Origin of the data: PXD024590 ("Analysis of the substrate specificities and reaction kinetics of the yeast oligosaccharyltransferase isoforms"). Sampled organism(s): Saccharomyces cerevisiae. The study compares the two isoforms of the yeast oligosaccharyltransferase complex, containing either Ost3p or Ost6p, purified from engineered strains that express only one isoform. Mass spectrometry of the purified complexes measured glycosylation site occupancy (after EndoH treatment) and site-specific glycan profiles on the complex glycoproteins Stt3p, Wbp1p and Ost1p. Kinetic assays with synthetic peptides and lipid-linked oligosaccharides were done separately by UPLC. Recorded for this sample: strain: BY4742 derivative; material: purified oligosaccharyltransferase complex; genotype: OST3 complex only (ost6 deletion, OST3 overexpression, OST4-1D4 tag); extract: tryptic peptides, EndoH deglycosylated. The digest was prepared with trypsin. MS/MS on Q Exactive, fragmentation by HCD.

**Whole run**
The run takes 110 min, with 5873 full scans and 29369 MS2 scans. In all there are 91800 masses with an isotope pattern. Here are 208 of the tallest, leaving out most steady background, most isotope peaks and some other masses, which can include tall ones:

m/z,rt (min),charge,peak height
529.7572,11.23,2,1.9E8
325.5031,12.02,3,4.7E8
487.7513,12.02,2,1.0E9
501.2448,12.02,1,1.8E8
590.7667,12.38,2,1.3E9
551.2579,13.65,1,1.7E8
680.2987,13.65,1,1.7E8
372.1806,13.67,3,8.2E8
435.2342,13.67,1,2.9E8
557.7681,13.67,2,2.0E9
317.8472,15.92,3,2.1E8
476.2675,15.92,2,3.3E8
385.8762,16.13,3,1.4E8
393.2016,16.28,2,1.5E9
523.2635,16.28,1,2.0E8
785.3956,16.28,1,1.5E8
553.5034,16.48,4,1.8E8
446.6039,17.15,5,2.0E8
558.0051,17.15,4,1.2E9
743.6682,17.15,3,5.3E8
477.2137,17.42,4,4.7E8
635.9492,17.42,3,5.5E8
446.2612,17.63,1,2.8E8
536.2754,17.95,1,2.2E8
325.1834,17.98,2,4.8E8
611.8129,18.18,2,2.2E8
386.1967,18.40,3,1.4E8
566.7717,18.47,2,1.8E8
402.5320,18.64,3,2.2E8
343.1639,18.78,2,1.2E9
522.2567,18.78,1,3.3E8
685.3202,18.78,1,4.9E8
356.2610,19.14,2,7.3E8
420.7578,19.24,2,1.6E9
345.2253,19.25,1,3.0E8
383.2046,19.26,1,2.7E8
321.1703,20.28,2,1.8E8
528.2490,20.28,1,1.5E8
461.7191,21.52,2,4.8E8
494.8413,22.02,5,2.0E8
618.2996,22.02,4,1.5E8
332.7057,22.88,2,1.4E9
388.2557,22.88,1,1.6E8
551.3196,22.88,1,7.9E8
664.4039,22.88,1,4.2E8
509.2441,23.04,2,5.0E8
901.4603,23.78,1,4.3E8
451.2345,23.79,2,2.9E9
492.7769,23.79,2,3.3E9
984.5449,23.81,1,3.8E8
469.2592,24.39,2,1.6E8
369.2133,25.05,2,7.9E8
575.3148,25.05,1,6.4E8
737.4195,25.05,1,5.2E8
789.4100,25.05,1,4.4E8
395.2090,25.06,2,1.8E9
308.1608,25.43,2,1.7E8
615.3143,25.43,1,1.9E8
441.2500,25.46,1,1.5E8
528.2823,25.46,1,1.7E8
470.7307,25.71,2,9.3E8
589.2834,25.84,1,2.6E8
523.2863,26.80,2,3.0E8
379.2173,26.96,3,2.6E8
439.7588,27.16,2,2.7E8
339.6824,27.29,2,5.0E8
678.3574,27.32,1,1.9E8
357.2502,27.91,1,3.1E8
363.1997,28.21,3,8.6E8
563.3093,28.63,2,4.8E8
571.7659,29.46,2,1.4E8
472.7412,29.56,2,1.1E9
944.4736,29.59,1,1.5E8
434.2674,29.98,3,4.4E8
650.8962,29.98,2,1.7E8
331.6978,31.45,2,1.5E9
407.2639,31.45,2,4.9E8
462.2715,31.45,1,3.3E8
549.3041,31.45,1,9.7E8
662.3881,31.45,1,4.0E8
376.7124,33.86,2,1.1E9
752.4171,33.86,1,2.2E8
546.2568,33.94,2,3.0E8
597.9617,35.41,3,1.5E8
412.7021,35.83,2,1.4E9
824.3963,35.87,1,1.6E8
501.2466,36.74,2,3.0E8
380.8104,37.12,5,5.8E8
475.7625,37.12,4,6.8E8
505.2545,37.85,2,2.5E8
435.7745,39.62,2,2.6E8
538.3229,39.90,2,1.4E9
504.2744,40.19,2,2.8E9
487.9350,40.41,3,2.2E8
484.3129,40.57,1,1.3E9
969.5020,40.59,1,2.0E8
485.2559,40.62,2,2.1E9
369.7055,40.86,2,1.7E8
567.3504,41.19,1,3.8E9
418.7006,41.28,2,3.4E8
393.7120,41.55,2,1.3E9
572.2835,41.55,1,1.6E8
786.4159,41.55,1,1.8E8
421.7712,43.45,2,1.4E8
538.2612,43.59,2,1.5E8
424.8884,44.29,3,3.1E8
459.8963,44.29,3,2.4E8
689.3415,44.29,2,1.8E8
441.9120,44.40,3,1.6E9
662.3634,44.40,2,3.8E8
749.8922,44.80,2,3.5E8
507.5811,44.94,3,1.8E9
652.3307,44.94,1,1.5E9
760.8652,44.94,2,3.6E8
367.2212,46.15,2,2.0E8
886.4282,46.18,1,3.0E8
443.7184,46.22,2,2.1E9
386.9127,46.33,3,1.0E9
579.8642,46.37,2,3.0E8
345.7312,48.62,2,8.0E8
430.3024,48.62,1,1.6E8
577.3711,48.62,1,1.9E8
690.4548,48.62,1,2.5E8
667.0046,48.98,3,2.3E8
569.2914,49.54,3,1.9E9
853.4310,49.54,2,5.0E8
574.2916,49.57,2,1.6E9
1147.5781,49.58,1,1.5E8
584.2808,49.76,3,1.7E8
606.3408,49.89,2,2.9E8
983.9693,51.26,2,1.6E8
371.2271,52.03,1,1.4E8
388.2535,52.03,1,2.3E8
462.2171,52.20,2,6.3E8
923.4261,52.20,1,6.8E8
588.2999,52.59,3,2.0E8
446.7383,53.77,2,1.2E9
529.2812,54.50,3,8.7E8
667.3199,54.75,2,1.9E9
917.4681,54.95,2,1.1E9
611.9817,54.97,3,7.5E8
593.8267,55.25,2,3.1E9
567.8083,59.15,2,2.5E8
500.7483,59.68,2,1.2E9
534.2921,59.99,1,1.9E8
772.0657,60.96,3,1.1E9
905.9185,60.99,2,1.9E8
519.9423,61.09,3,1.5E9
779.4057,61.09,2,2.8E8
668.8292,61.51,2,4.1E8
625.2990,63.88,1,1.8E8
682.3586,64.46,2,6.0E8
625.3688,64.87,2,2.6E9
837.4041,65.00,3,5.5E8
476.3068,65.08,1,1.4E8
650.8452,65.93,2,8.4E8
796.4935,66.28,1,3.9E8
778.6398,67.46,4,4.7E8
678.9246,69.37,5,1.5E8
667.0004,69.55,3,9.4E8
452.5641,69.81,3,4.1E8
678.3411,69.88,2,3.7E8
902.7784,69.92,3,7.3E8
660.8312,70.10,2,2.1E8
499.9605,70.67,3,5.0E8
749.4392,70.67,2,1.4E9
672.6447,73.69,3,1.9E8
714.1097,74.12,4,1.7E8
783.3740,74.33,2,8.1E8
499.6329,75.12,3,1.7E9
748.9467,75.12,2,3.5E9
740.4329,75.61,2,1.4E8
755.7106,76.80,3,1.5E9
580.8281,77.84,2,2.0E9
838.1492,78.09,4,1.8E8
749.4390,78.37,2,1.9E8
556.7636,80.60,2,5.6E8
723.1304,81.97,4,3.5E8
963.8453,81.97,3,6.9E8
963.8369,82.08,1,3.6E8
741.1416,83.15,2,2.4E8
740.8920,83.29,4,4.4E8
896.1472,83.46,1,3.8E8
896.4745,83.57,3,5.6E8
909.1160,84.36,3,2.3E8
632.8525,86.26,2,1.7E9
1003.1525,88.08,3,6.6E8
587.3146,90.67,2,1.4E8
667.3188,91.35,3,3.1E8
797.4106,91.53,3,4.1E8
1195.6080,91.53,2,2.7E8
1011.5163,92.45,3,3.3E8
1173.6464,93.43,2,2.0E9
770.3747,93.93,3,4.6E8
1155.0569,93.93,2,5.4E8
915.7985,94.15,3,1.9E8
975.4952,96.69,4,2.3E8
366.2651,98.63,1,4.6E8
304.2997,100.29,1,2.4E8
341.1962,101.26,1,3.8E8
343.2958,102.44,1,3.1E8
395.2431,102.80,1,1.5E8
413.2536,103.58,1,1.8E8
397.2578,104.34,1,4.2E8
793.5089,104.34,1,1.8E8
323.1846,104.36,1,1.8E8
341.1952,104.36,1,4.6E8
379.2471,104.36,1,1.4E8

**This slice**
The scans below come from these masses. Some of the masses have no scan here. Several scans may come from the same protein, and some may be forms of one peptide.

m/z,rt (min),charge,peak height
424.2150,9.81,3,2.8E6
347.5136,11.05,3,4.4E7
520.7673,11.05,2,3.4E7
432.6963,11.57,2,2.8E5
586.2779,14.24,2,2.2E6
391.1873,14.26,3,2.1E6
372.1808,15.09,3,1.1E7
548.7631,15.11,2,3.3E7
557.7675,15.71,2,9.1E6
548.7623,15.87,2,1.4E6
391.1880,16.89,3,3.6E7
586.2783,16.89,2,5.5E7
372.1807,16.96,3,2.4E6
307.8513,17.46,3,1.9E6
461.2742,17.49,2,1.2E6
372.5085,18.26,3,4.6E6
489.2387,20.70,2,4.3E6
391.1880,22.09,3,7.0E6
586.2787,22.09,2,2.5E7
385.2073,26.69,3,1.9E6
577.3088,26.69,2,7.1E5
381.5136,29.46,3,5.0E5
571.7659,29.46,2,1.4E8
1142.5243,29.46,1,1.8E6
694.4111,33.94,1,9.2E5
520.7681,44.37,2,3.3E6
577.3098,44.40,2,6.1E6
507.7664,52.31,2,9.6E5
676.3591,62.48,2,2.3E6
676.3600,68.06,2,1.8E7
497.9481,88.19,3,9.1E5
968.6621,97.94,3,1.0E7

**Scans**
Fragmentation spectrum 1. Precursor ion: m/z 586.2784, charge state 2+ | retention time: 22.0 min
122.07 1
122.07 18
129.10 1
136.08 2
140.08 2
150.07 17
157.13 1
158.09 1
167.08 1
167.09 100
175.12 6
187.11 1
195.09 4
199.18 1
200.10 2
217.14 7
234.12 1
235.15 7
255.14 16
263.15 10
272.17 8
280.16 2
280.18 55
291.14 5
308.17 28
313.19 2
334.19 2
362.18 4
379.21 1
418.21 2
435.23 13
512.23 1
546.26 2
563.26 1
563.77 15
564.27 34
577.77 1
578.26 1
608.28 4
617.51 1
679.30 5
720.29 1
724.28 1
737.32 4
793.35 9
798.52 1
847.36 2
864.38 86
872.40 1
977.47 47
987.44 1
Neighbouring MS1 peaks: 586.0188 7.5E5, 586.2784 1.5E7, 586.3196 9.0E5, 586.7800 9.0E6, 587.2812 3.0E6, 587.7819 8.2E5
Best match: H(cam)LANDEYPR
Assignment confidence: 0.55
Next best: (cam)-HLANDEYPR, 0.35
Positional isomers that this scan does not fully resolve.
Annotated peaks for the leading candidate:
- y1, 175.12
- y2, 272.17
- y3, 435.23
- y4, 564.27
- y5, 679.30
- y6, 793.35
- y7, 864.38
- y8, 977.47
- b2, 308.17
- b3, 379.21
- b5, 608.28
- b6, 737.32
- y1-NH3, 158.09
- y2-NH3, 255.14
- y3-NH3, 418.21
- y4-H2O, 546.26
- y7-NH3, 847.36
- b6-NH3, 720.29
- a1, 167.09
- a2, 280.18
- p-NH3(2+), 577.77
- Imm-Y, 136.08
- p-NH3(2+) iso1, 578.26

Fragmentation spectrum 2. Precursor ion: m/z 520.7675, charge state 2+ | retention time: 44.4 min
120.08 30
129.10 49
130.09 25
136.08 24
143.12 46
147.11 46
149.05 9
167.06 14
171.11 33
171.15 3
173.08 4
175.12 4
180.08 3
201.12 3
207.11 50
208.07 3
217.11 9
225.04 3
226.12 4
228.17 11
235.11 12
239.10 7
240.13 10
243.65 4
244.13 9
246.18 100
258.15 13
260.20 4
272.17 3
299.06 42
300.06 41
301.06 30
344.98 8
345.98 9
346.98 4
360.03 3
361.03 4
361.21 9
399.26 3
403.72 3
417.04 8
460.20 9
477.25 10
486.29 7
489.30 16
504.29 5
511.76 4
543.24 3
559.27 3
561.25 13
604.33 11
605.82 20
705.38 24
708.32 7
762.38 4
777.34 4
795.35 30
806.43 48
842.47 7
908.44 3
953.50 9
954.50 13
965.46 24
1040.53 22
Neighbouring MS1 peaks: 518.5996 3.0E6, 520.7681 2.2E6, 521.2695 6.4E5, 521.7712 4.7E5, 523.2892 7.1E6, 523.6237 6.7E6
Best match: SFTTDKDVK
Assignment confidence: 0.99
Next best: nothing close
Annotated peaks:
- y1, 147.11
- y2, 246.18
- y3, 361.21
- y4, 489.30
- y5, 604.33
- y6, 705.38
- y7, 806.43
- y7(2+), 403.72
- y8, 953.50
- y8(2+), 477.25
- b2, 235.11
- b7, 795.35
- y1-H2O, 129.10
- y1-NH3, 130.09
- y2-H2O, 228.17
- b7-H2O, 777.34
- a2, 207.11
- p-H2O(2+), 511.76
- p, 1040.53
- int DK, 244.13
- int TDKD, 460.20
- Imm-F, 120.08

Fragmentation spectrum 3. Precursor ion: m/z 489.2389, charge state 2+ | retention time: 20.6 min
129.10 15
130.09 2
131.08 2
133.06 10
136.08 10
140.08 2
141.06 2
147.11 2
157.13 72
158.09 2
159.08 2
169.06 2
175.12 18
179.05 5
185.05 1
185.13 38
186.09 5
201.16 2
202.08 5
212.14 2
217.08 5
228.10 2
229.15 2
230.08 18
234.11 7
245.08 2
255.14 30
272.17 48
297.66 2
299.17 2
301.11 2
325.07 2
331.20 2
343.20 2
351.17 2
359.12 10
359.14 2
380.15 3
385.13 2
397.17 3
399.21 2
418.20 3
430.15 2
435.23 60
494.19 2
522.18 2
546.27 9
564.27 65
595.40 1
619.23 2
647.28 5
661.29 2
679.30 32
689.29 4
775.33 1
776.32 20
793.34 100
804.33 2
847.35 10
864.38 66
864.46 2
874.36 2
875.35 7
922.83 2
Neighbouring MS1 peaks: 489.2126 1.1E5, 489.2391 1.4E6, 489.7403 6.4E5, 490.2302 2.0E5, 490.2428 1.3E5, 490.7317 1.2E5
Best match: LANDEYPR
Assignment confidence: 0.99
Next best: nothing close
Annotated peaks:
- y1, 175.12
- y2, 272.17
- y3, 435.23
- y4, 564.27
- y5, 679.30
- y6, 793.34
- y6(2+), 397.17
- y7, 864.38
- b2, 185.13
- b3, 299.17
- y1-NH3, 158.09
- y2-NH3, 255.14
- y3-NH3, 418.20
- y4-H2O, 546.27
- y5-H2O, 661.29
- y6-H2O, 775.33
- y6-NH3, 776.32
- y7-NH3, 847.35
- a2, 157.13
- int AN, 186.09
- int ND-CO, 202.08
- int DE-CO, 217.08
- int ND, 230.08
- int DE, 245.08
- int AND, 301.11
- int NDE, 359.12
- int ANDE, 430.15
- int NDEY, 522.18
- Imm-Y, 136.08

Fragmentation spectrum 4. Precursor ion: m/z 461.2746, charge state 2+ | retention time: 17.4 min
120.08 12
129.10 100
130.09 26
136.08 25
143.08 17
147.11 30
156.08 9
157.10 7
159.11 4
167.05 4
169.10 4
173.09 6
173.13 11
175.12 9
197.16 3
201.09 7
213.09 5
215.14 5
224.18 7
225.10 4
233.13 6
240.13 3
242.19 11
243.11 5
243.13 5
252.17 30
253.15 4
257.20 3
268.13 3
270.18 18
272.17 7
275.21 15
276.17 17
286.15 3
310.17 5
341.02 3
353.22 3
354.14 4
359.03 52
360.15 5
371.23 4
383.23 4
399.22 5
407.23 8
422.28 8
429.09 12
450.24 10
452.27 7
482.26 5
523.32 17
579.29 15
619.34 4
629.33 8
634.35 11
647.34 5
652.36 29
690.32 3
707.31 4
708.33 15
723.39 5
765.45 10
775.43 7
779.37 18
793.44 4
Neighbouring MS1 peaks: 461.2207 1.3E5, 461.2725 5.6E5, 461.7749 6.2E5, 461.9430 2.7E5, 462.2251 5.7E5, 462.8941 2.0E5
Best match: (fo)-KLETFKK
Assignment confidence: 0.85
Next best: nothing close
Annotated peaks:
- y1, 147.11
- y2, 275.21
- y3, 422.28
- y4, 523.32
- y5, 652.36
- y6, 765.45
- y6(2+), 383.23
- b1, 157.10
- b2, 270.18
- b3, 399.22
- b5, 647.34
- b6, 775.43
- y1-NH3, 130.09
- y2-H2O, 257.20
- y5-H2O, 634.35
- b2-H2O, 252.17
- b2-NH3, 253.15
- b4-H2O, 482.26
- b5-H2O, 629.33
- a1, 129.10
- a2, 242.19
- a3, 371.23
- a5, 619.34
- p-H2O(2+), 452.27
- int LE-CO, 215.14
- int LE, 243.13
- int FK, 276.17
- Imm-F, 120.08

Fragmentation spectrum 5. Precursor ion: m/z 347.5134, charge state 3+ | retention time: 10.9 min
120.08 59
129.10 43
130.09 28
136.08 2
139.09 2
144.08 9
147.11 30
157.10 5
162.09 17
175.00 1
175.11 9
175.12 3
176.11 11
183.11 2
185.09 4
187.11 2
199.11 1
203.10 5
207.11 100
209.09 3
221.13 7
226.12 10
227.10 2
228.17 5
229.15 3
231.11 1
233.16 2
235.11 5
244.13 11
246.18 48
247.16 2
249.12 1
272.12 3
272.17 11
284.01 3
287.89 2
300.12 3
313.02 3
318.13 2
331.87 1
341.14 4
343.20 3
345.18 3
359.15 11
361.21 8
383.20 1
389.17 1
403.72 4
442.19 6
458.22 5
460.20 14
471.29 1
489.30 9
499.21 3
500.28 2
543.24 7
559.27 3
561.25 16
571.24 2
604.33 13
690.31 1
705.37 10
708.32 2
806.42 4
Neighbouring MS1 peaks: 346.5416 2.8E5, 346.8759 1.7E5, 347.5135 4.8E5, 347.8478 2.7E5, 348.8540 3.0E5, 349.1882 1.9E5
Same neutral mass as scan 2, at another charge, but 33 min earlier. The peaks in common include that scan's y1, y2, y3, y4, y5, y6, y7 and y7(2+).
Best match: SFTTDKDVK
Assignment confidence: 0.99
Next best: nothing close
Annotated peaks:
- y1, 147.11
- y2, 246.18
- y3, 361.21
- y4, 489.30
- y5, 604.33
- y6, 705.37
- y7, 806.42
- y7(2+), 403.72
- b2, 235.11
- y1-H2O, 129.10
- y1-NH3, 130.09
- y2-H2O, 228.17
- y2-NH3, 229.15
- y3-H2O, 343.20
- y4-H2O, 471.29
- b7-H2O(2+), 389.17
- a2, 207.11
- int TT-CO, 175.11
- int TT-H2O, 185.09
- int TT, 203.10
- int FT-CO, 221.13
- int FT-H2O, 231.11
- int DK, 244.13
- int FT, 249.12
- int TTD-H2O, 300.12
- int TTD, 318.13
- int TDK, 345.18
- int DKD, 359.15
- int DKDV, 458.22
- int TDKD, 460.20
- Imm-F, 120.08

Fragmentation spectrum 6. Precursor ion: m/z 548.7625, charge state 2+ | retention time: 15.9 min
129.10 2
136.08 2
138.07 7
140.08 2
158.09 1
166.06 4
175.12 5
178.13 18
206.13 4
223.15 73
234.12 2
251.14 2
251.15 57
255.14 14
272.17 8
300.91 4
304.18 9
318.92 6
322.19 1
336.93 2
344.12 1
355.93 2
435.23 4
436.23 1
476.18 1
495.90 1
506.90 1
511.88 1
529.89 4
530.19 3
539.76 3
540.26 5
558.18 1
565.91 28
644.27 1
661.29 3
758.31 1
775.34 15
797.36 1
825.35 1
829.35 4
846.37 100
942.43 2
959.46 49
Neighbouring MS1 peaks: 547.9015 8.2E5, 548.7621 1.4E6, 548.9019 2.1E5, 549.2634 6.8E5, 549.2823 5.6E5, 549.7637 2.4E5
Against scan 3, this peptide measures about 119.05 Da heavier. Shared peaks include scan 3's y1, y2 and y3.
Best match: HLAND(-h2o)EYPR
Assignment confidence: 0.70
Next best: HLANDE(-h2o)YPR, 0.15
Positional isomers that this scan does not fully resolve.
Annotated peaks for the leading candidate:
- y1, 175.12
- y2, 272.17
- y3, 435.23
- y5, 661.29
- y6, 775.34
- y7, 846.37
- y8, 959.46
- b2, 251.15
- b3, 322.19
- b4, 436.23
- b7, 825.35
- y1-NH3, 158.09
- y2-NH3, 255.14
- y6-NH3, 758.31
- y7-NH3, 829.35
- y8-NH3, 942.43
- b3-H2O, 304.18
- a2, 223.15
- a7, 797.36
- p-H2O(2+), 539.76
- Imm-Y, 136.08

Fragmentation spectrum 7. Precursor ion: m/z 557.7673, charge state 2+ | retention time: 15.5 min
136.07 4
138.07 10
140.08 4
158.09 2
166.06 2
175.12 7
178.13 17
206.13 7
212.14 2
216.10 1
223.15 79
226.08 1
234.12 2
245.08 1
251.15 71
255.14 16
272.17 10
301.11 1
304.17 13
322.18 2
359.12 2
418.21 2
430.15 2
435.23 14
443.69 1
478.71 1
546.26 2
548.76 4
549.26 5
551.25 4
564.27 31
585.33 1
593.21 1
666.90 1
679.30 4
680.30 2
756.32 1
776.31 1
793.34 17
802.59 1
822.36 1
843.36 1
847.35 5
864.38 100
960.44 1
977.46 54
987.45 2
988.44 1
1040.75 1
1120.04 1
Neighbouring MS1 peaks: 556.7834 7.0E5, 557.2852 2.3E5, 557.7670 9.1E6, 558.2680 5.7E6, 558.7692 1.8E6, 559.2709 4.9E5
Against scan 3, the neutral mass is about 137.06 Da heavier. Shared peaks include scan 3's y1, y2, y3, y4, y5, y6 and y7. Shifted by that mass: scan 3's b2 to 322.18 (b3 here).
Best match: HLANDEYPR
Assignment confidence: 0.99
Next best: nothing close
Annotated peaks:
- y1, 175.12
- y2, 272.17
- y3, 435.23
- y4, 564.27
- y5, 679.30
- y6, 793.34
- y7, 864.38
- y8, 977.46
- b2, 251.15
- b3, 322.18
- b5, 551.25
- b6, 680.30
- b7, 843.36
- y1-NH3, 158.09
- y2-NH3, 255.14
- y3-NH3, 418.21
- y4-H2O, 546.26
- y6-NH3, 776.31
- y7-NH3, 847.35
- y8-NH3, 960.44
- b3-H2O, 304.17
- a2, 223.15
- p-H2O(2+), 548.76
- int DE, 245.08
- int AND, 301.11
- int NDE, 359.12
- int ANDE, 430.15
- Imm-Y, 136.07
- p-H2O(2+) iso1, 549.26

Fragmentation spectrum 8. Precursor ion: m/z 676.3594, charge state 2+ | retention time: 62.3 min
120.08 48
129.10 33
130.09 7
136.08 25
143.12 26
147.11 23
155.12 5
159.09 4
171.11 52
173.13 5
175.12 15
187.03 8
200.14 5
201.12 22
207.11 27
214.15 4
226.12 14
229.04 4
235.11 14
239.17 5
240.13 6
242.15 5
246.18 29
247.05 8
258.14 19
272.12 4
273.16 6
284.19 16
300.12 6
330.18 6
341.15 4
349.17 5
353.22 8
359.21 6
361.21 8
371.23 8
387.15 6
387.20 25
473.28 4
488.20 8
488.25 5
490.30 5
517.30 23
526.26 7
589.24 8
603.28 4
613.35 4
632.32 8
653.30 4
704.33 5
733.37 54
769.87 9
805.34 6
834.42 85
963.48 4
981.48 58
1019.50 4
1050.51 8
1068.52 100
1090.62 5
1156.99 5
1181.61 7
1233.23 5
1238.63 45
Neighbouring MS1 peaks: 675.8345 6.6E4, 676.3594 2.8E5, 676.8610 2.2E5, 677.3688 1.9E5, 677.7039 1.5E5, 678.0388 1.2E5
Relative to scan 2, this peptide measures about 311.18 Da heavier. The peaks in common include scan 2's y1, y2 and y3.
Best match: IGLSFTTDK(fo)DVK
Assignment confidence: 0.90
Next best: nothing close
Annotated peaks:
- y1, 147.11
- y2, 246.18
- y3, 361.21
- y4, 517.30
- y5, 632.32
- y6, 733.37
- y7, 834.42
- y8, 981.48
- y9, 1068.52
- y10, 1181.61
- y11, 1238.63
- b2, 171.11
- b3, 284.19
- b4, 371.23
- y1-H2O, 129.10
- y1-NH3, 130.09
- y8-H2O, 963.48
- y9-H2O, 1050.51
- b4-H2O, 353.22
- a2, 143.12
- int LS-CO, 173.13
- int LS, 201.12
- int SF-CO, 207.11
- int SF, 235.11
- int GLS-H2O, 240.13
- int GLS, 258.14
- int DK(fo), 272.12
- int DK(fo)D, 387.15
- int TDK(fo)D, 488.20
- Imm-F, 120.08

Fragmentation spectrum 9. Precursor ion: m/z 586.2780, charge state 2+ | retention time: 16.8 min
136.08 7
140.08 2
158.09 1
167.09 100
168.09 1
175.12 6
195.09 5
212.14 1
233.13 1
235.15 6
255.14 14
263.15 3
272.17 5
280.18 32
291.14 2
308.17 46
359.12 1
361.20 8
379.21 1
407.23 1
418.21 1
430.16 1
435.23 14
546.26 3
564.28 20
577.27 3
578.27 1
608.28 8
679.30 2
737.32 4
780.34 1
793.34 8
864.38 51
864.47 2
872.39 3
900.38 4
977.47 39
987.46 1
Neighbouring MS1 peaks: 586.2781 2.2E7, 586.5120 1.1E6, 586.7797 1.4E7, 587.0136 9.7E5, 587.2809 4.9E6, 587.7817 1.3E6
Compared with scan 7, this peptide measures about 57.02 Da heavier. The peaks in common include scan 7's y1, y2, y3, y4, y5, y6, y7 and y8. Moved by the same mass: that scan's b2 to 308.17, b3 to 379.21, b5 to 608.28, b6 to 737.32, b7 to 900.38.
Best match: H(cam)LANDEYPR
Assignment confidence: 0.70
Next best: (cam)-HLANDEYPR, 0.20
Positional isomers that this scan does not fully resolve.
Annotated peaks for the leading candidate:
- y1, 175.12
- y2, 272.17
- y3, 435.23
- y4, 564.28
- y5, 679.30
- y6, 793.34
- y7, 864.38
- y8, 977.47
- b2, 308.17
- b3, 379.21
- b5, 608.28
- b6, 737.32
- b7, 900.38
- y1-NH3, 158.09
- y2-NH3, 255.14
- y3-NH3, 418.21
- y4-H2O, 546.26
- b3-H2O, 361.20
- a1, 167.09
- a2, 280.18
- a7, 872.39
- p-H2O(2+), 577.27
- int NDE, 359.12
- int ANDE, 430.16
- Imm-Y, 136.08

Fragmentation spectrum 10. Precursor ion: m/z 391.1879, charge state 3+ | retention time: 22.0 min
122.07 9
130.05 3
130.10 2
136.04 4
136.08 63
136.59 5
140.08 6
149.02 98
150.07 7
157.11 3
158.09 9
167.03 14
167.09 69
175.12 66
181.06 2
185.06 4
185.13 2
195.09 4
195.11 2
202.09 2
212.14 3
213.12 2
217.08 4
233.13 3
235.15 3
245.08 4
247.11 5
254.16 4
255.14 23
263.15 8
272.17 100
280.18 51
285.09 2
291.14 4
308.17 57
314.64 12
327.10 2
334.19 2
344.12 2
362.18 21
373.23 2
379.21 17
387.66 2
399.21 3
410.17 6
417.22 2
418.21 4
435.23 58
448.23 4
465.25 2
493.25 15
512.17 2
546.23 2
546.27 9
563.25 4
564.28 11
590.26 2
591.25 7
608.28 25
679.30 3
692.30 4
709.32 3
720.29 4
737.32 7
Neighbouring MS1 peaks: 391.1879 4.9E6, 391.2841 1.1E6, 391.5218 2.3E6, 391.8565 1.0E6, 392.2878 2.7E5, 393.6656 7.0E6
Against scan 7, this peptide measures about 57.02 Da heavier. The peaks in common include scan 7's y1, y2, y3, y4 and y5. Moved by the same mass: scan 7's b2 to 308.17, b3 to 379.21, b5 to 608.28, b6 to 737.32.
Best match: H(cam)LANDEYPR
Assignment confidence: 0.55
Next best: (cam)-HLANDEYPR, 0.35
Positional isomers that this scan does not fully resolve.
Annotated peaks for the leading candidate:
- y1, 175.12
- y2, 272.17
- y2(2+), 136.59
- y3, 435.23
- y4, 564.28
- y5, 679.30
- b2, 308.17
- b3, 379.21
- b4, 493.25
- b5, 608.28
- b6, 737.32
- y1-H2O, 157.11
- y1-NH3, 158.09
- y2-H2O, 254.16
- y2-NH3, 255.14
- y3-H2O, 417.22
- y3-NH3, 418.21
- y4-H2O, 546.27
- b5-H2O, 590.26
- b5-NH3, 591.25
- b6-NH3, 720.29
- a1, 167.09
- a2, 280.18
- a4, 465.25
- a6, 709.32
- int LA, 185.13
- int DE-CO, 217.08
- int DE, 245.08
- Imm-Y, 136.08

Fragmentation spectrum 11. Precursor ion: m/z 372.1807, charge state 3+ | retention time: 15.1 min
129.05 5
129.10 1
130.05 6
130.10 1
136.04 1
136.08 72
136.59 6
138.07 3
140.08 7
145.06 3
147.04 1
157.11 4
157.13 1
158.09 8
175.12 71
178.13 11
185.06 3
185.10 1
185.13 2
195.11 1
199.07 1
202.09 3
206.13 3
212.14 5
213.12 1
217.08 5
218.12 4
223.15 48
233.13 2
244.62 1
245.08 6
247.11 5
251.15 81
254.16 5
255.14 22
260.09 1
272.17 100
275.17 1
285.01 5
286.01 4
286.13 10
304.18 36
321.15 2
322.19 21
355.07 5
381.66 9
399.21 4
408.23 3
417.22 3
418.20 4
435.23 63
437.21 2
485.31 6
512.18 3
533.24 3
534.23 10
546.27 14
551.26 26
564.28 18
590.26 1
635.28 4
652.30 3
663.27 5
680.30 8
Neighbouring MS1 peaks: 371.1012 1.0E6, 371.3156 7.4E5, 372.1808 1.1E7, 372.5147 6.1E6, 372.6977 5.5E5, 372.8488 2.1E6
The same neutral mass as scan 7, at another charge and at about the same time. Recurring here: scan 7's b2, b3, b5, b6, y1, y2, y3 and y4.
Best match: HLANDEYPR
Assignment confidence: 0.99
Next best: nothing close
Annotated peaks:
- y1, 175.12
- y2, 272.17
- y2(2+), 136.59
- y3, 435.23
- y3(2+), 218.12
- y4, 564.28
- b2, 251.15
- b3, 322.19
- b5, 551.26
- b6, 680.30
- y1-H2O, 157.11
- y1-NH3, 158.09
- y2-H2O, 254.16
- y2-NH3, 255.14
- y3-H2O, 417.22
- y3-NH3, 418.20
- y4-H2O, 546.27
- b3-H2O, 304.18
- b5-H2O, 533.24
- b5-NH3, 534.23
- b6-NH3, 663.27
- a2, 223.15
- a6, 652.30
- int LA-CO, 157.13
- int LA, 185.13
- int DE-CO, 217.08
- int DE, 245.08
- Imm-Y, 136.08

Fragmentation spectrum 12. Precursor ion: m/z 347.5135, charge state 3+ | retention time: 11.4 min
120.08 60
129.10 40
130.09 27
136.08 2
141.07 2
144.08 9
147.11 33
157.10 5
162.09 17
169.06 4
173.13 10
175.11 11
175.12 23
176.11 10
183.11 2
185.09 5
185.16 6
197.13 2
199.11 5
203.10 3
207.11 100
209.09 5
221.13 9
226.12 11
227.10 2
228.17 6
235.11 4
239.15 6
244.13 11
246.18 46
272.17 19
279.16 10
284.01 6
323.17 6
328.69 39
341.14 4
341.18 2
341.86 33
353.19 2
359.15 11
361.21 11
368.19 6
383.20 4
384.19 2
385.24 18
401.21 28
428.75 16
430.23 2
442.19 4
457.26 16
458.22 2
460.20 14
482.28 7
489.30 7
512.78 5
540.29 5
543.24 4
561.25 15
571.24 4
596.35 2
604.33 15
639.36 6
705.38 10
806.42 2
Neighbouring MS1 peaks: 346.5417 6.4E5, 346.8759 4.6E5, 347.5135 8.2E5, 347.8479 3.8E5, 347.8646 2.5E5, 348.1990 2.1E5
The same precursor as scan 5. Recurring here: scan 5's b2, y1, y2, y3, y4, y5, y6 and y7.
Best match: SFTTDKDVK
Assignment confidence: 0.99
Next best: nothing close
Annotated peaks:
- y1, 147.11
- y2, 246.18
- y3, 361.21
- y4, 489.30
- y5, 604.33
- y6, 705.38
- y6(2+), 353.19
- y7, 806.42
- b2, 235.11
- y1-H2O, 129.10
- y1-NH3, 130.09
- y2-H2O, 228.17
- a2, 207.11
- int DKD, 359.15
- int DKDV, 458.22
- int TDKD, 460.20
- Imm-F, 120.08

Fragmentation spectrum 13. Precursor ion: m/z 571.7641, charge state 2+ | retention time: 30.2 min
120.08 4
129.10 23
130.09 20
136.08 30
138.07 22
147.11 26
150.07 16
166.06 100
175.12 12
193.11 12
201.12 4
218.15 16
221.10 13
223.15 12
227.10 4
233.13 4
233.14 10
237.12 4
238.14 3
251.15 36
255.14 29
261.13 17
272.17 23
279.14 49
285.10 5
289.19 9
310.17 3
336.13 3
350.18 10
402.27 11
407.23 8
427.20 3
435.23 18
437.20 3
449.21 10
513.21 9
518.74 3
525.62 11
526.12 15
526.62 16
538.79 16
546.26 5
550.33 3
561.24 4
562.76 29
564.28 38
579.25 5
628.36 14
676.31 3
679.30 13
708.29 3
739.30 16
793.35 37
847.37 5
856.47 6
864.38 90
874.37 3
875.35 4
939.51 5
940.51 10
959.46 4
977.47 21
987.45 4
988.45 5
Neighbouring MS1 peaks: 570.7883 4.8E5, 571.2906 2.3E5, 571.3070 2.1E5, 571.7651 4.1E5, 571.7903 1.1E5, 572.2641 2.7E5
Against scan 11, this peptide measures about 27.99 Da heavier. Recurring here: that scan's y1, y2, y3 and y4. Shifted by that mass: that scan's b2 to 279.14, b3 to 350.18, b5 to 579.25, b6 to 708.29.
Best match: (fo)-HLANDEYPR
Assignment confidence: 0.90
Next best: nothing close
Annotated peaks:
- y1, 175.12
- y2, 272.17
- y3, 435.23
- y4, 564.28
- y5, 679.30
- y6, 793.35
- y7, 864.38
- y8, 977.47
- b1, 166.06
- b2, 279.14
- b3, 350.18
- b5, 579.25
- b6, 708.29
- y2-NH3, 255.14
- y4-H2O, 546.26
- y8-H2O, 959.46
- b2-H2O, 261.13
- b5-H2O, 561.24
- a1, 138.07
- a2, 251.15
- p-H2O(2+), 562.76
- Imm-Y, 136.08

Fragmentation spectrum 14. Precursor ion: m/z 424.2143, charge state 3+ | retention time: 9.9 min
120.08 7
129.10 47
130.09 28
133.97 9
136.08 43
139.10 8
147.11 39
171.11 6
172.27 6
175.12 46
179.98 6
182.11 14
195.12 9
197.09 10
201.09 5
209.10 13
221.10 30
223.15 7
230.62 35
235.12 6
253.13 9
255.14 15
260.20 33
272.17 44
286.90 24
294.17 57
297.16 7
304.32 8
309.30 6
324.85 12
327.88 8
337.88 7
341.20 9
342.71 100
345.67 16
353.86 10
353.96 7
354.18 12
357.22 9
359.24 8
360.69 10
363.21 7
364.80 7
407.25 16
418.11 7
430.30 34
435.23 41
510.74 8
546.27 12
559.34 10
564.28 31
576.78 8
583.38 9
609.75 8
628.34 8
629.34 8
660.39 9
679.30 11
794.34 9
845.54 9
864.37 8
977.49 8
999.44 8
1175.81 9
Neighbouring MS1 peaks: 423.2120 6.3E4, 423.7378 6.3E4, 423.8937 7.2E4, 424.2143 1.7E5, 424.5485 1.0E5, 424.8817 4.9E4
Compared with scan 11, the neutral mass is about 156.10 Da heavier. The peaks in common include that scan's y1, y2, y3 and y4. Shifted by that mass: scan 11's b2 to 407.25 (b3 here).
Best match: RHLANDEYPR
Assignment confidence: 0.99
Next best: nothing close
Annotated peaks:
- y1, 175.12
- y2, 272.17
- y3, 435.23
- y4, 564.28
- y5, 679.30
- y7, 864.37
- b2, 294.17
- b3, 407.25
- b6(2+), 354.18
- y2-NH3, 255.14
- y4-H2O, 546.27
- b3-H2O(2+), 195.12
- b6-NH3(2+), 345.67
- Imm-Y, 136.08

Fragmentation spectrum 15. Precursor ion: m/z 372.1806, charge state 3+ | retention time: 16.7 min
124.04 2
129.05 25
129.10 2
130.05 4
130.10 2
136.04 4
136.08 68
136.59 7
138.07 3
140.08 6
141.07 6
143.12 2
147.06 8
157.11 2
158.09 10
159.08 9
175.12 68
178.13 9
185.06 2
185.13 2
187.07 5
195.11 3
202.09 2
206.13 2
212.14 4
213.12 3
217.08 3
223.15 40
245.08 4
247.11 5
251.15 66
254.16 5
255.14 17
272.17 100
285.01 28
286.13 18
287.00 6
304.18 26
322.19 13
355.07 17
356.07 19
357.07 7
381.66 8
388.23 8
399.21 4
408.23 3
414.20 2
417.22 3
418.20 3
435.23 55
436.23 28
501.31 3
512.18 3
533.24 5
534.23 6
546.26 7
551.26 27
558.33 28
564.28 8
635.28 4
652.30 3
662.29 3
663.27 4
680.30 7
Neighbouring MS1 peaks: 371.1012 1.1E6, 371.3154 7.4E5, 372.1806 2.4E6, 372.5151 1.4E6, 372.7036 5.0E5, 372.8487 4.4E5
The same neutral mass as scan 7, at another charge. The peaks in common include that scan's b2, b3, b5, b6, y1, y2, y3 and y4.
Best match: HLANDEYPR
Assignment confidence: 0.99
Next best: nothing close
Annotated peaks:
- y1, 175.12
- y2, 272.17
- y2(2+), 136.59
- y3, 435.23
- y4, 564.28
- b2, 251.15
- b3, 322.19
- b4, 436.23
- b5, 551.26
- b6, 680.30
- y1-H2O, 157.11
- y1-NH3, 158.09
- y2-H2O, 254.16
- y2-NH3, 255.14
- y3-H2O, 417.22
- y3-NH3, 418.20
- y4-H2O, 546.26
- b3-H2O, 304.18
- b5-H2O, 533.24
- b5-NH3, 534.23
- b6-H2O, 662.29
- b6-NH3, 663.27
- a2, 223.15
- a4, 408.23
- a6, 652.30
- int LA, 185.13
- int DE-CO, 217.08
- int DE, 245.08
- int LAND, 414.20
- Imm-Y, 136.08

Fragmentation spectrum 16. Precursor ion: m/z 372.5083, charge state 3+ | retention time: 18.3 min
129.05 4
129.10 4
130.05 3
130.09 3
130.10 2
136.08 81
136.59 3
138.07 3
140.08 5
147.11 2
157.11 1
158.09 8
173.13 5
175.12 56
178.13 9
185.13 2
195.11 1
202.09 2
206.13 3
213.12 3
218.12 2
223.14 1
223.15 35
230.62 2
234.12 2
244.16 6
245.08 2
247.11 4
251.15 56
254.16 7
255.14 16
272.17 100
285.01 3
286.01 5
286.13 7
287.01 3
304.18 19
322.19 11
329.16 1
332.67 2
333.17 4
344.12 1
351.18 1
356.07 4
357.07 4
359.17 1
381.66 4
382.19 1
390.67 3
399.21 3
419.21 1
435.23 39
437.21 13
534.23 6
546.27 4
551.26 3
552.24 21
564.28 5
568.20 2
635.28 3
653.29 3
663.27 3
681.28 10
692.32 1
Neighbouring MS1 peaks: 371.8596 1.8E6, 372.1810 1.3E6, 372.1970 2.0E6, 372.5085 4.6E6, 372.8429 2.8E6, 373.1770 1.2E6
Against scan 11, the neutral mass is about 0.98 Da heavier. The peaks in common include that scan's b2, b3, y1, y2, y2(2+), y3, y3(2+) and y4. Moved by the same mass: scan 11's b5 to 552.24, b6 to 681.28.
Best match: HLAN(deam)DEYPR
Assignment confidence: 0.99
Next best: nothing close
Annotated peaks:
- y1, 175.12
- y2, 272.17
- y2(2+), 136.59
- y3, 435.23
- y3(2+), 218.12
- y4, 564.28
- b2, 251.15
- b3, 322.19
- b4, 437.21
- b5, 552.24
- b6, 681.28
- y1-H2O, 157.11
- y1-NH3, 158.09
- y2-H2O, 254.16
- y2-NH3, 255.14
- y4-H2O, 546.27
- b3-H2O, 304.18
- b5-H2O, 534.23
- b6-H2O, 663.27
- a2, 223.15
- a6, 653.29
- int LA, 185.13
- int DE, 245.08
- Imm-Y, 136.08

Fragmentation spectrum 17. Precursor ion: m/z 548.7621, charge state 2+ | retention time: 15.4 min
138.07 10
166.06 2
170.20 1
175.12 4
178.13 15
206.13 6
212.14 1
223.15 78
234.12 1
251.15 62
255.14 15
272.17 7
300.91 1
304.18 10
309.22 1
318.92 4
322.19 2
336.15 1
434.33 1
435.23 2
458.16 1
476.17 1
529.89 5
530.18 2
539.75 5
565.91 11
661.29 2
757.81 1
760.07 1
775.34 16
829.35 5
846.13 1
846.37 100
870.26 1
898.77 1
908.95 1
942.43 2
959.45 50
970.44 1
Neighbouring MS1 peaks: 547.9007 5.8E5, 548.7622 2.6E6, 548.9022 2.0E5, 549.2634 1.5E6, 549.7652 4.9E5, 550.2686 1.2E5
Against scan 15, this peptide measures about 18.01 Da lighter. Shared peaks include scan 15's b2, b3, y1, y2 and y3.
Best match: HLAND(-h2o)EYPR
Assignment confidence: 0.70
Next best: HLANDE(-h2o)YPR, 0.15
Positional isomers that this scan does not fully resolve.
Annotated peaks for the leading candidate:
- y1, 175.12
- y2, 272.17
- y3, 435.23
- y5, 661.29
- y6, 775.34
- y7, 846.37
- y8, 959.45
- b2, 251.15
- b3, 322.19
- y2-NH3, 255.14
- y7-NH3, 829.35
- y8-NH3, 942.43
- b3-H2O, 304.18
- a2, 223.15
- p-H2O(2+), 539.75

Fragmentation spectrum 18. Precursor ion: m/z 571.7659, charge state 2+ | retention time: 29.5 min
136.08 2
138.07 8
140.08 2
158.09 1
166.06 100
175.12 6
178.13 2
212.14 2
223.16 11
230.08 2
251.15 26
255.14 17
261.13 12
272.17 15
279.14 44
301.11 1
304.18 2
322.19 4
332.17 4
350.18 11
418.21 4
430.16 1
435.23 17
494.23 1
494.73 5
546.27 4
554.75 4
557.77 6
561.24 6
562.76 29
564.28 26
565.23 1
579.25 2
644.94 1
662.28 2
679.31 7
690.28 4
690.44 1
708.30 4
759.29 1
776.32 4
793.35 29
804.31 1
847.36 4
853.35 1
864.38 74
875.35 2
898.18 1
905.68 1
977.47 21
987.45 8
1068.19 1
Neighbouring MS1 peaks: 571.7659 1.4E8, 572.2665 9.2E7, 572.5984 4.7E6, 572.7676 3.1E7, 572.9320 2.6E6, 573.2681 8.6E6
The same precursor as scan 13. The peaks in common include scan 13's y1, y2, y3, y4, y5, y6, y7 and y8.
Best match: (fo)-HLANDEYPR
Assignment confidence: 0.90
Next best: nothing close
Annotated peaks:
- y1, 175.12
- y2, 272.17
- y3, 435.23
- y4, 564.28
- y5, 679.31
- y6, 793.35
- y7, 864.38
- y8, 977.47
- b1, 166.06
- b2, 279.14
- b3, 350.18
- b5, 579.25
- b6, 708.30
- y1-NH3, 158.09
- y2-NH3, 255.14
- y3-NH3, 418.21
- y4-H2O, 546.27
- y5-NH3, 662.28
- y6-NH3, 776.32
- y7-NH3, 847.36
- b2-H2O, 261.13
- b3-H2O, 332.17
- b5-H2O, 561.24
- b6-H2O, 690.28
- b7-H2O, 853.35
- a1, 138.07
- a2, 251.15
- a3, 322.19
- p-H2O(2+), 562.76
- int ND, 230.08
- int AND, 301.11
- int ANDE, 430.16
- Imm-Y, 136.08

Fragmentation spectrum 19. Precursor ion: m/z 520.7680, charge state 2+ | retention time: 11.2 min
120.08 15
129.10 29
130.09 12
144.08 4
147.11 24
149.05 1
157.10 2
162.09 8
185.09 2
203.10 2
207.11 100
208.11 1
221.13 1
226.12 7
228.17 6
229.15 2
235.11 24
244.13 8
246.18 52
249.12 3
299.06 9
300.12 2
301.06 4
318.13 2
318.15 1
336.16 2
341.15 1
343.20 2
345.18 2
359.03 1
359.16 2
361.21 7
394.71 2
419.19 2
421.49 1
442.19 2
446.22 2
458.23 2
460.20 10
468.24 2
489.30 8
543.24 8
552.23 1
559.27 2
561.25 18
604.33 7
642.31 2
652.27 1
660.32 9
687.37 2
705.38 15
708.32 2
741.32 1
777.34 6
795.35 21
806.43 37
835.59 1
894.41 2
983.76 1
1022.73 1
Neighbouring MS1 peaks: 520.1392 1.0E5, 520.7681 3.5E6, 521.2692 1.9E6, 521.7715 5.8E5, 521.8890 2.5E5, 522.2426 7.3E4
The same precursor as scan 2, but 33 min earlier. The peaks in common include scan 2's b7, y1, y2, y3, y4, y5, y6 and y7.
Best match: SFTTDKDVK
Assignment confidence: 0.99
Next best: nothing close
Annotated peaks:
- y1, 147.11
- y2, 246.18
- y3, 361.21
- y4, 489.30
- y5, 604.33
- y6, 705.38
- y7, 806.43
- b2, 235.11
- b3, 336.16
- b5, 552.23
- b7, 795.35
- b8, 894.41
- y1-H2O, 129.10
- y1-NH3, 130.09
- y2-H2O, 228.17
- y2-NH3, 229.15
- y3-H2O, 343.20
- y6-H2O, 687.37
- y7-H2O(2+), 394.71
- y8-H2O(2+), 468.24
- b3-H2O, 318.15
- b4-H2O, 419.19
- b7-H2O, 777.34
- a2, 207.11
- int TT-H2O, 185.09
- int TT, 203.10
- int FT-CO, 221.13
- int DK, 244.13
- int FT, 249.12
- int TTD-H2O, 300.12
- int TTD, 318.13
- int TDK, 345.18
- int DKD, 359.16
- int TTDK, 446.22
- int DKDV, 458.23
- int TDKD, 460.20
- Imm-F, 120.08

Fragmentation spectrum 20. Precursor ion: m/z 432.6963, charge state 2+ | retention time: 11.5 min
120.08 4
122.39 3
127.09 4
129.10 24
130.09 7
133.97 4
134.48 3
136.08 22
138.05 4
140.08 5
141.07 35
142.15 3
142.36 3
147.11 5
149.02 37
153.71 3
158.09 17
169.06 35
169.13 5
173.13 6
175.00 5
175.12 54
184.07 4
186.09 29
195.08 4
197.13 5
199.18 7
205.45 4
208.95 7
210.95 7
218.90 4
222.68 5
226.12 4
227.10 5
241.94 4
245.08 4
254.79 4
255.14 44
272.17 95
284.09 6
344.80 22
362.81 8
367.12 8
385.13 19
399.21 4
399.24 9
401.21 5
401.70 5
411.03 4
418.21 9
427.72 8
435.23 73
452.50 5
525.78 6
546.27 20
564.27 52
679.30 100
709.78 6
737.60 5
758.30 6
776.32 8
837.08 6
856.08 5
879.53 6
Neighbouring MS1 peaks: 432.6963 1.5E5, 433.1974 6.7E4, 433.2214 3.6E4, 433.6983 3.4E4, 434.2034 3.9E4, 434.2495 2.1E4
Compared with scan 3, this peptide measures about 113.09 Da lighter. Shared peaks include that scan's y1, y2, y3, y4 and y5. Moved by the same mass: that scan's b3 to 186.09 (b2 here).
Best match: ANDEYPR
Assignment confidence: 0.99
Next best: nothing close
Annotated peaks:
- y1, 175.12
- y2, 272.17
- y3, 435.23
- y4, 564.27
- y5, 679.30
- b2, 186.09
- y2-NH3, 255.14
- y3-NH3, 418.21
- y4-H2O, 546.27
- y6-NH3, 776.32
- b2-NH3, 169.06
- b3-NH3, 284.09
- a2, 158.09
- int DE, 245.08
- Imm-Y, 136.08

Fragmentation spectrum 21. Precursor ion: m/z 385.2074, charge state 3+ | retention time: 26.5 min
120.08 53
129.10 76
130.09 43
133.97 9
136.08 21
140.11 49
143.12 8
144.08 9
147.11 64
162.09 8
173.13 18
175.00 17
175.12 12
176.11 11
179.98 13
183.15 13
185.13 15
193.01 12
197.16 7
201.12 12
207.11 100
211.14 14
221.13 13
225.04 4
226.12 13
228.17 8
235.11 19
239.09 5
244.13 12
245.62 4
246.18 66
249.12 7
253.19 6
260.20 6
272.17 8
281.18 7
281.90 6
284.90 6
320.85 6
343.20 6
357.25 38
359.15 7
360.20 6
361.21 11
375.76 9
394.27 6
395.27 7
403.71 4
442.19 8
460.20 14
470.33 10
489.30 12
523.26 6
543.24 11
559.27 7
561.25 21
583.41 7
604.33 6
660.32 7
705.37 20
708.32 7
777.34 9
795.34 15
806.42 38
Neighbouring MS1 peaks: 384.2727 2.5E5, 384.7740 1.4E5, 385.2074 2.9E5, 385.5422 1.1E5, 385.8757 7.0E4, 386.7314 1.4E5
Compared with scan 19, the neutral mass is about 113.08 Da heavier. Recurring here: scan 19's y1, y2, y3, y4, y5, y6 and y7.
Best match: LSFTTDKDVK
Assignment confidence: 0.99
Next best: nothing close
Annotated peaks:
- y1, 147.11
- y2, 246.18
- y3, 361.21
- y4, 489.30
- y5, 604.33
- y6, 705.37
- y7, 806.42
- y7(2+), 403.71
- b2, 201.12
- y1-H2O, 129.10
- y1-NH3, 130.09
- y2-H2O, 228.17
- y3-H2O, 343.20
- a2, 173.13
- int DKD, 359.15
- int TDKD, 460.20
- Imm-F, 120.08

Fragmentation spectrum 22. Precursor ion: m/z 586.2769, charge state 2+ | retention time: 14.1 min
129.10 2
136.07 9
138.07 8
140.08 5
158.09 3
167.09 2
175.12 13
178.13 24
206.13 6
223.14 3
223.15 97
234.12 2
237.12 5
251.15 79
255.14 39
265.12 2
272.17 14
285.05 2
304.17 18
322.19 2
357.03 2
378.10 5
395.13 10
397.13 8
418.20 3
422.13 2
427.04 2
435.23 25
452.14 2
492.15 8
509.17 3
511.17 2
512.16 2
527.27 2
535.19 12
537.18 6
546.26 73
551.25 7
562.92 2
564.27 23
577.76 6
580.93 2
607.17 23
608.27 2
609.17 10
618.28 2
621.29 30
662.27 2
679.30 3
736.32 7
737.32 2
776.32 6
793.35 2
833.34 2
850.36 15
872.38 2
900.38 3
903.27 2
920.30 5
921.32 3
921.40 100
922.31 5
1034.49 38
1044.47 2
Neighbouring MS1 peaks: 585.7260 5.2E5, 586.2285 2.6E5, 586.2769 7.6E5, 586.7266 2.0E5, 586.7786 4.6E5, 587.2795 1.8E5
Best match: HLANDE(cam)YPR
Assignment confidence: 0.35
Next best: HLAND(cam)EYPR, 0.35
Positional isomers that this scan does not fully resolve.
Annotated peaks for the leading candidate:
- y1, 175.12
- y2, 272.17
- y3, 435.23
- y4, 621.29
- y5, 736.32
- y6, 850.36
- y7, 921.40
- y8, 1034.49
- b2, 251.15
- b3, 322.19
- b5, 551.25
- b6, 737.32
- b7, 900.38
- y1-NH3, 158.09
- y2-NH3, 255.14
- y3-NH3, 418.20
- y6-NH3, 833.34
- b3-H2O, 304.17
- a2, 223.15
- a7, 872.38
- p-NH3(2+), 577.76
- Imm-Y, 136.07

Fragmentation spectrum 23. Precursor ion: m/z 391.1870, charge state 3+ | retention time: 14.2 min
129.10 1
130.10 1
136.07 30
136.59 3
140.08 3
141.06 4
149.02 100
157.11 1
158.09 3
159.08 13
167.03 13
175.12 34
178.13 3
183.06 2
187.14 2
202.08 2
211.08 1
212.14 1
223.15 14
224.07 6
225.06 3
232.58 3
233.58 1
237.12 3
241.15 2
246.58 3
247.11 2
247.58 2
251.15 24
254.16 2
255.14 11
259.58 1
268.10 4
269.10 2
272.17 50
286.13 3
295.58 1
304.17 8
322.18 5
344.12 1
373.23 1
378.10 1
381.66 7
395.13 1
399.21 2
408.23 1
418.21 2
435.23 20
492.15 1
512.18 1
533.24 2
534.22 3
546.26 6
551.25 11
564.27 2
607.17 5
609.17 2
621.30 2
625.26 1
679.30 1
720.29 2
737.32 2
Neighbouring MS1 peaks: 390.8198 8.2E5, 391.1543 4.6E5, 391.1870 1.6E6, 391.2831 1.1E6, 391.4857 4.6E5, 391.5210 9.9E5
Compared with scan 11, this peptide measures about 57.02 Da heavier. Shared peaks include that scan's b2, b3, b5, y1, y2, y2(2+) and y3. Moved by the same mass: scan 11's b6 to 737.32, y4 to 621.30.
Best match: HLANDE(cam)YPR
Assignment confidence: 0.75
Next best: nothing close
Annotated peaks:
- y1, 175.12
- y2, 272.17
- y2(2+), 136.59
- y3, 435.23
- y4, 621.30
- b2, 251.15
- b3, 322.18
- b5, 551.25
- b6, 737.32
- y1-H2O, 157.11
- y1-NH3, 158.09
- y2-H2O, 254.16
- y2-NH3, 255.14
- y3-NH3, 418.21
- b3-H2O, 304.17
- b5-H2O, 533.24
- b5-NH3, 534.22
- b6-NH3, 720.29
- a2, 223.15
- Imm-Y, 136.07

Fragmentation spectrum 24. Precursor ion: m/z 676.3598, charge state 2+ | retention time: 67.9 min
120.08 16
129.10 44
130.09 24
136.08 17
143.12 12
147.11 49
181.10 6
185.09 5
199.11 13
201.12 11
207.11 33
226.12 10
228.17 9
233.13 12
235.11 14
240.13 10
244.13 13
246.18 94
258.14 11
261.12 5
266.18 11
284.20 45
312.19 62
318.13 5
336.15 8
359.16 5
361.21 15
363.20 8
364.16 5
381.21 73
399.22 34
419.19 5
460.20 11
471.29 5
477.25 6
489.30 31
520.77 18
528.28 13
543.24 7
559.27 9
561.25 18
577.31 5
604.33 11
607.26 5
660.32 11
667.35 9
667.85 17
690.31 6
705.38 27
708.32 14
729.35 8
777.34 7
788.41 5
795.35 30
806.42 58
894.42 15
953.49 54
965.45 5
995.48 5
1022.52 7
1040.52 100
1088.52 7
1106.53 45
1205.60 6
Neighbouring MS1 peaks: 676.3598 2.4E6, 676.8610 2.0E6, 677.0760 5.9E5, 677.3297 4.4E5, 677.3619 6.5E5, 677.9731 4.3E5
The same precursor as scan 8, but 6 min later. A modification may sit on another residue here, which would move the fragments between the two sites. Shared peaks include scan 8's y1, y2 and y3.
Best match: (fo)-IGLSFTTDKDVK
Assignment confidence: 0.90
Next best: nothing close
Annotated peaks:
- y1, 147.11
- y2, 246.18
- y3, 361.21
- y4, 489.30
- y5, 604.33
- y6, 705.38
- y7, 806.42
- y8, 953.49
- y8(2+), 477.25
- y9, 1040.52
- y9(2+), 520.77
- y10(2+), 577.31
- b2, 199.11
- b3, 312.19
- b4, 399.22
- b10, 1106.53
- b11, 1205.60
- y1-H2O, 129.10
- y1-NH3, 130.09
- y2-H2O, 228.17
- y4-H2O, 471.29
- y7-H2O, 788.41
- y9-H2O, 1022.52
- b2-H2O, 181.10
- b4-H2O, 381.21
- b5-H2O, 528.28
- b10-H2O, 1088.52
- a3, 284.20
- p-H2O(2+), 667.35
- int LS, 201.12
- int SF-CO, 207.11
- int SF, 235.11
- int GLS-H2O, 240.13
- int DK, 244.13
- int GLS, 258.14
- int TTD, 318.13
- int SFT, 336.15
- int DKD, 359.16
- int TDKD, 460.20
- Imm-F, 120.08

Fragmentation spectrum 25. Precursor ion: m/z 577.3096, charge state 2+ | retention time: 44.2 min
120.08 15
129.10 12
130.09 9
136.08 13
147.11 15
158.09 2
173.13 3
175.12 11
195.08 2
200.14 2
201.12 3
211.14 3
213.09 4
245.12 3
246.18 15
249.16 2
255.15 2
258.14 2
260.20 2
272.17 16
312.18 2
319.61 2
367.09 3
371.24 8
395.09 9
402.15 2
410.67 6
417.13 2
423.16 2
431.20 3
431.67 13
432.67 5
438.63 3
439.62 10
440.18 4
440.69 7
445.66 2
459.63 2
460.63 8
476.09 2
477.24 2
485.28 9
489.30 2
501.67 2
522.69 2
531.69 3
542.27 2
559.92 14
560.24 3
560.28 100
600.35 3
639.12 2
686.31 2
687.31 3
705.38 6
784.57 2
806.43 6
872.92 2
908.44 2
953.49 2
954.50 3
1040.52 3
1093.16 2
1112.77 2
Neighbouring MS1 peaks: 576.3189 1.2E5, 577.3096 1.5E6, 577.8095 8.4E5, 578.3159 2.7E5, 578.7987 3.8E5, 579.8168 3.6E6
The same neutral mass as scan 21, at another charge, but 18 min later. Recurring here: scan 21's b2, y1, y2, y4, y6 and y7.
Best match: LSFTTDKDVK
Assignment confidence: 0.99
Next best: nothing close
Annotated peaks:
- y1, 147.11
- y2, 246.18
- y4, 489.30
- y6, 705.38
- y7, 806.43
- y8, 953.49
- y9, 1040.52
- b2, 201.12
- b8, 908.44
- y1-H2O, 129.10
- y1-NH3, 130.09
- a2, 173.13
- Imm-F, 120.08
- y8 iso1, 954.50

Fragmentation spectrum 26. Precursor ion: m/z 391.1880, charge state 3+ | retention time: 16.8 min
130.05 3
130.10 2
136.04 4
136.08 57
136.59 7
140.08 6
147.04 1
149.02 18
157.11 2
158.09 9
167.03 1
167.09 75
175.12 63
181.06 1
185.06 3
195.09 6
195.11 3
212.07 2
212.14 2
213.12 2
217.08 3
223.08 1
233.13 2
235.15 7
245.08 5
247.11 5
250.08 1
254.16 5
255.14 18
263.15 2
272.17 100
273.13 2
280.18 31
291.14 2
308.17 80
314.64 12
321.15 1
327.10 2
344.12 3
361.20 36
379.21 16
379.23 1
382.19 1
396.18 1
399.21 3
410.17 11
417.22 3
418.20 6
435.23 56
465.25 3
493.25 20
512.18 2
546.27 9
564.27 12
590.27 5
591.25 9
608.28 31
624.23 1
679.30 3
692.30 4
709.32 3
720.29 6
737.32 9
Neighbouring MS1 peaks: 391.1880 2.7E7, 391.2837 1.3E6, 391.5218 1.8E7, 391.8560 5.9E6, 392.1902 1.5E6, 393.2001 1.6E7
Against scan 11, this peptide measures about 57.02 Da heavier. The peaks in common include scan 11's y1, y2, y2(2+), y3 and y4. Moved by the same mass: that scan's b2 to 308.17, b3 to 379.21, b5 to 608.28, b6 to 737.32.
Best match: (cam)-HLANDEYPR
Assignment confidence: 0.55
Next best: H(cam)LANDEYPR, 0.35
Positional isomers that this scan does not fully resolve.
Annotated peaks for the leading candidate:
- y1, 175.12
- y2, 272.17
- y2(2+), 136.59
- y3, 435.23
- y4, 564.27
- y5, 679.30
- b1, 195.09
- b2, 308.17
- b3, 379.21
- b4, 493.25
- b5, 608.28
- b6, 737.32
- y1-H2O, 157.11
- y1-NH3, 158.09
- y2-H2O, 254.16
- y2-NH3, 255.14
- y3-H2O, 417.22
- y3-NH3, 418.20
- y4-H2O, 546.27
- b3-H2O, 361.20
- b5-H2O, 590.27
- b5-NH3, 591.25
- b6-NH3, 720.29
- a1, 167.09
- a2, 280.18
- a4, 465.25
- a6, 709.32
- int DE-CO, 217.08
- int DE, 245.08
- Imm-Y, 136.08

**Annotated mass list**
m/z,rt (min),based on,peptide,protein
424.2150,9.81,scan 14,RHLANDEYPR,WBP1
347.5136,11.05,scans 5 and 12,SFTTDKDVK,WBP1
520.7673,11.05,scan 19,SFTTDKDVK,WBP1
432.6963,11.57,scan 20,ANDEYPR,WBP1
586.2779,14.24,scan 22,HLANDE(cam)YPR (only a guess),"WBP1, if the peptide is right"
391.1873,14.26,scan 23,HLANDE(cam)YPR (uncertain),"WBP1, if the peptide is right"
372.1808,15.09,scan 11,HLANDEYPR,WBP1
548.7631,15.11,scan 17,HLAND(-h2o)EYPR (site uncertain),WBP1
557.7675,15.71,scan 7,HLANDEYPR,WBP1
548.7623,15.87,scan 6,HLAND(-h2o)EYPR (site uncertain),WBP1
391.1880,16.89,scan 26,(cam)-HLANDEYPR (site uncertain),WBP1
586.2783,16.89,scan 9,H(cam)LANDEYPR (site uncertain),WBP1
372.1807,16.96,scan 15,HLANDEYPR,WBP1
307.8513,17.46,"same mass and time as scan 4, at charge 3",(fo)-KLETFKK,WBP1 (or a close relative)
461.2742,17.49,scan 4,(fo)-KLETFKK,WBP1 (or a close relative)
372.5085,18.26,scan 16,HLAN(deam)DEYPR,WBP1
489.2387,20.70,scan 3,LANDEYPR,WBP1
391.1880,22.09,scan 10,H(cam)LANDEYPR (site uncertain),WBP1
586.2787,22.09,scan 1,H(cam)LANDEYPR (site uncertain),WBP1
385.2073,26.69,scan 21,LSFTTDKDVK,WBP1
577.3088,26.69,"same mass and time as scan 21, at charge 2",LSFTTDKDVK,WBP1
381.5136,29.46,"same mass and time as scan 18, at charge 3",(fo)-HLANDEYPR,WBP1
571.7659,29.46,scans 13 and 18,(fo)-HLANDEYPR,WBP1
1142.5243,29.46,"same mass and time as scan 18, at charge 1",(fo)-HLANDEYPR,WBP1
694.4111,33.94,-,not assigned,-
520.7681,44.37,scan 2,SFTTDKDVK,WBP1
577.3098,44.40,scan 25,LSFTTDKDVK,WBP1
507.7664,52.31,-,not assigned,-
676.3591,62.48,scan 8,IGLSFTTDK(fo)DVK,WBP1
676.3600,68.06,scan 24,(fo)-IGLSFTTDKDVK,WBP1
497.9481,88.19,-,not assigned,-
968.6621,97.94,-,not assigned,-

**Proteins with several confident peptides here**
- Scans 1, 2, 3, 4, 5, 6, 7, 8, 9, 10, 11, 12, 13, 14, 15, 16, 17, 18, 19, 20, 21, 24, 25 and 26: 8 peptides of Dolichyl-diphosphooligosaccharide--protein glycosyltransferase subunit WBP1 (WBP1, P33767). These scans cover residues 362-373, 376-385 and 422-428 of its 430 residues. 1 of the peptides could also come from a close relative. Scans 22 and 23 may belong here too.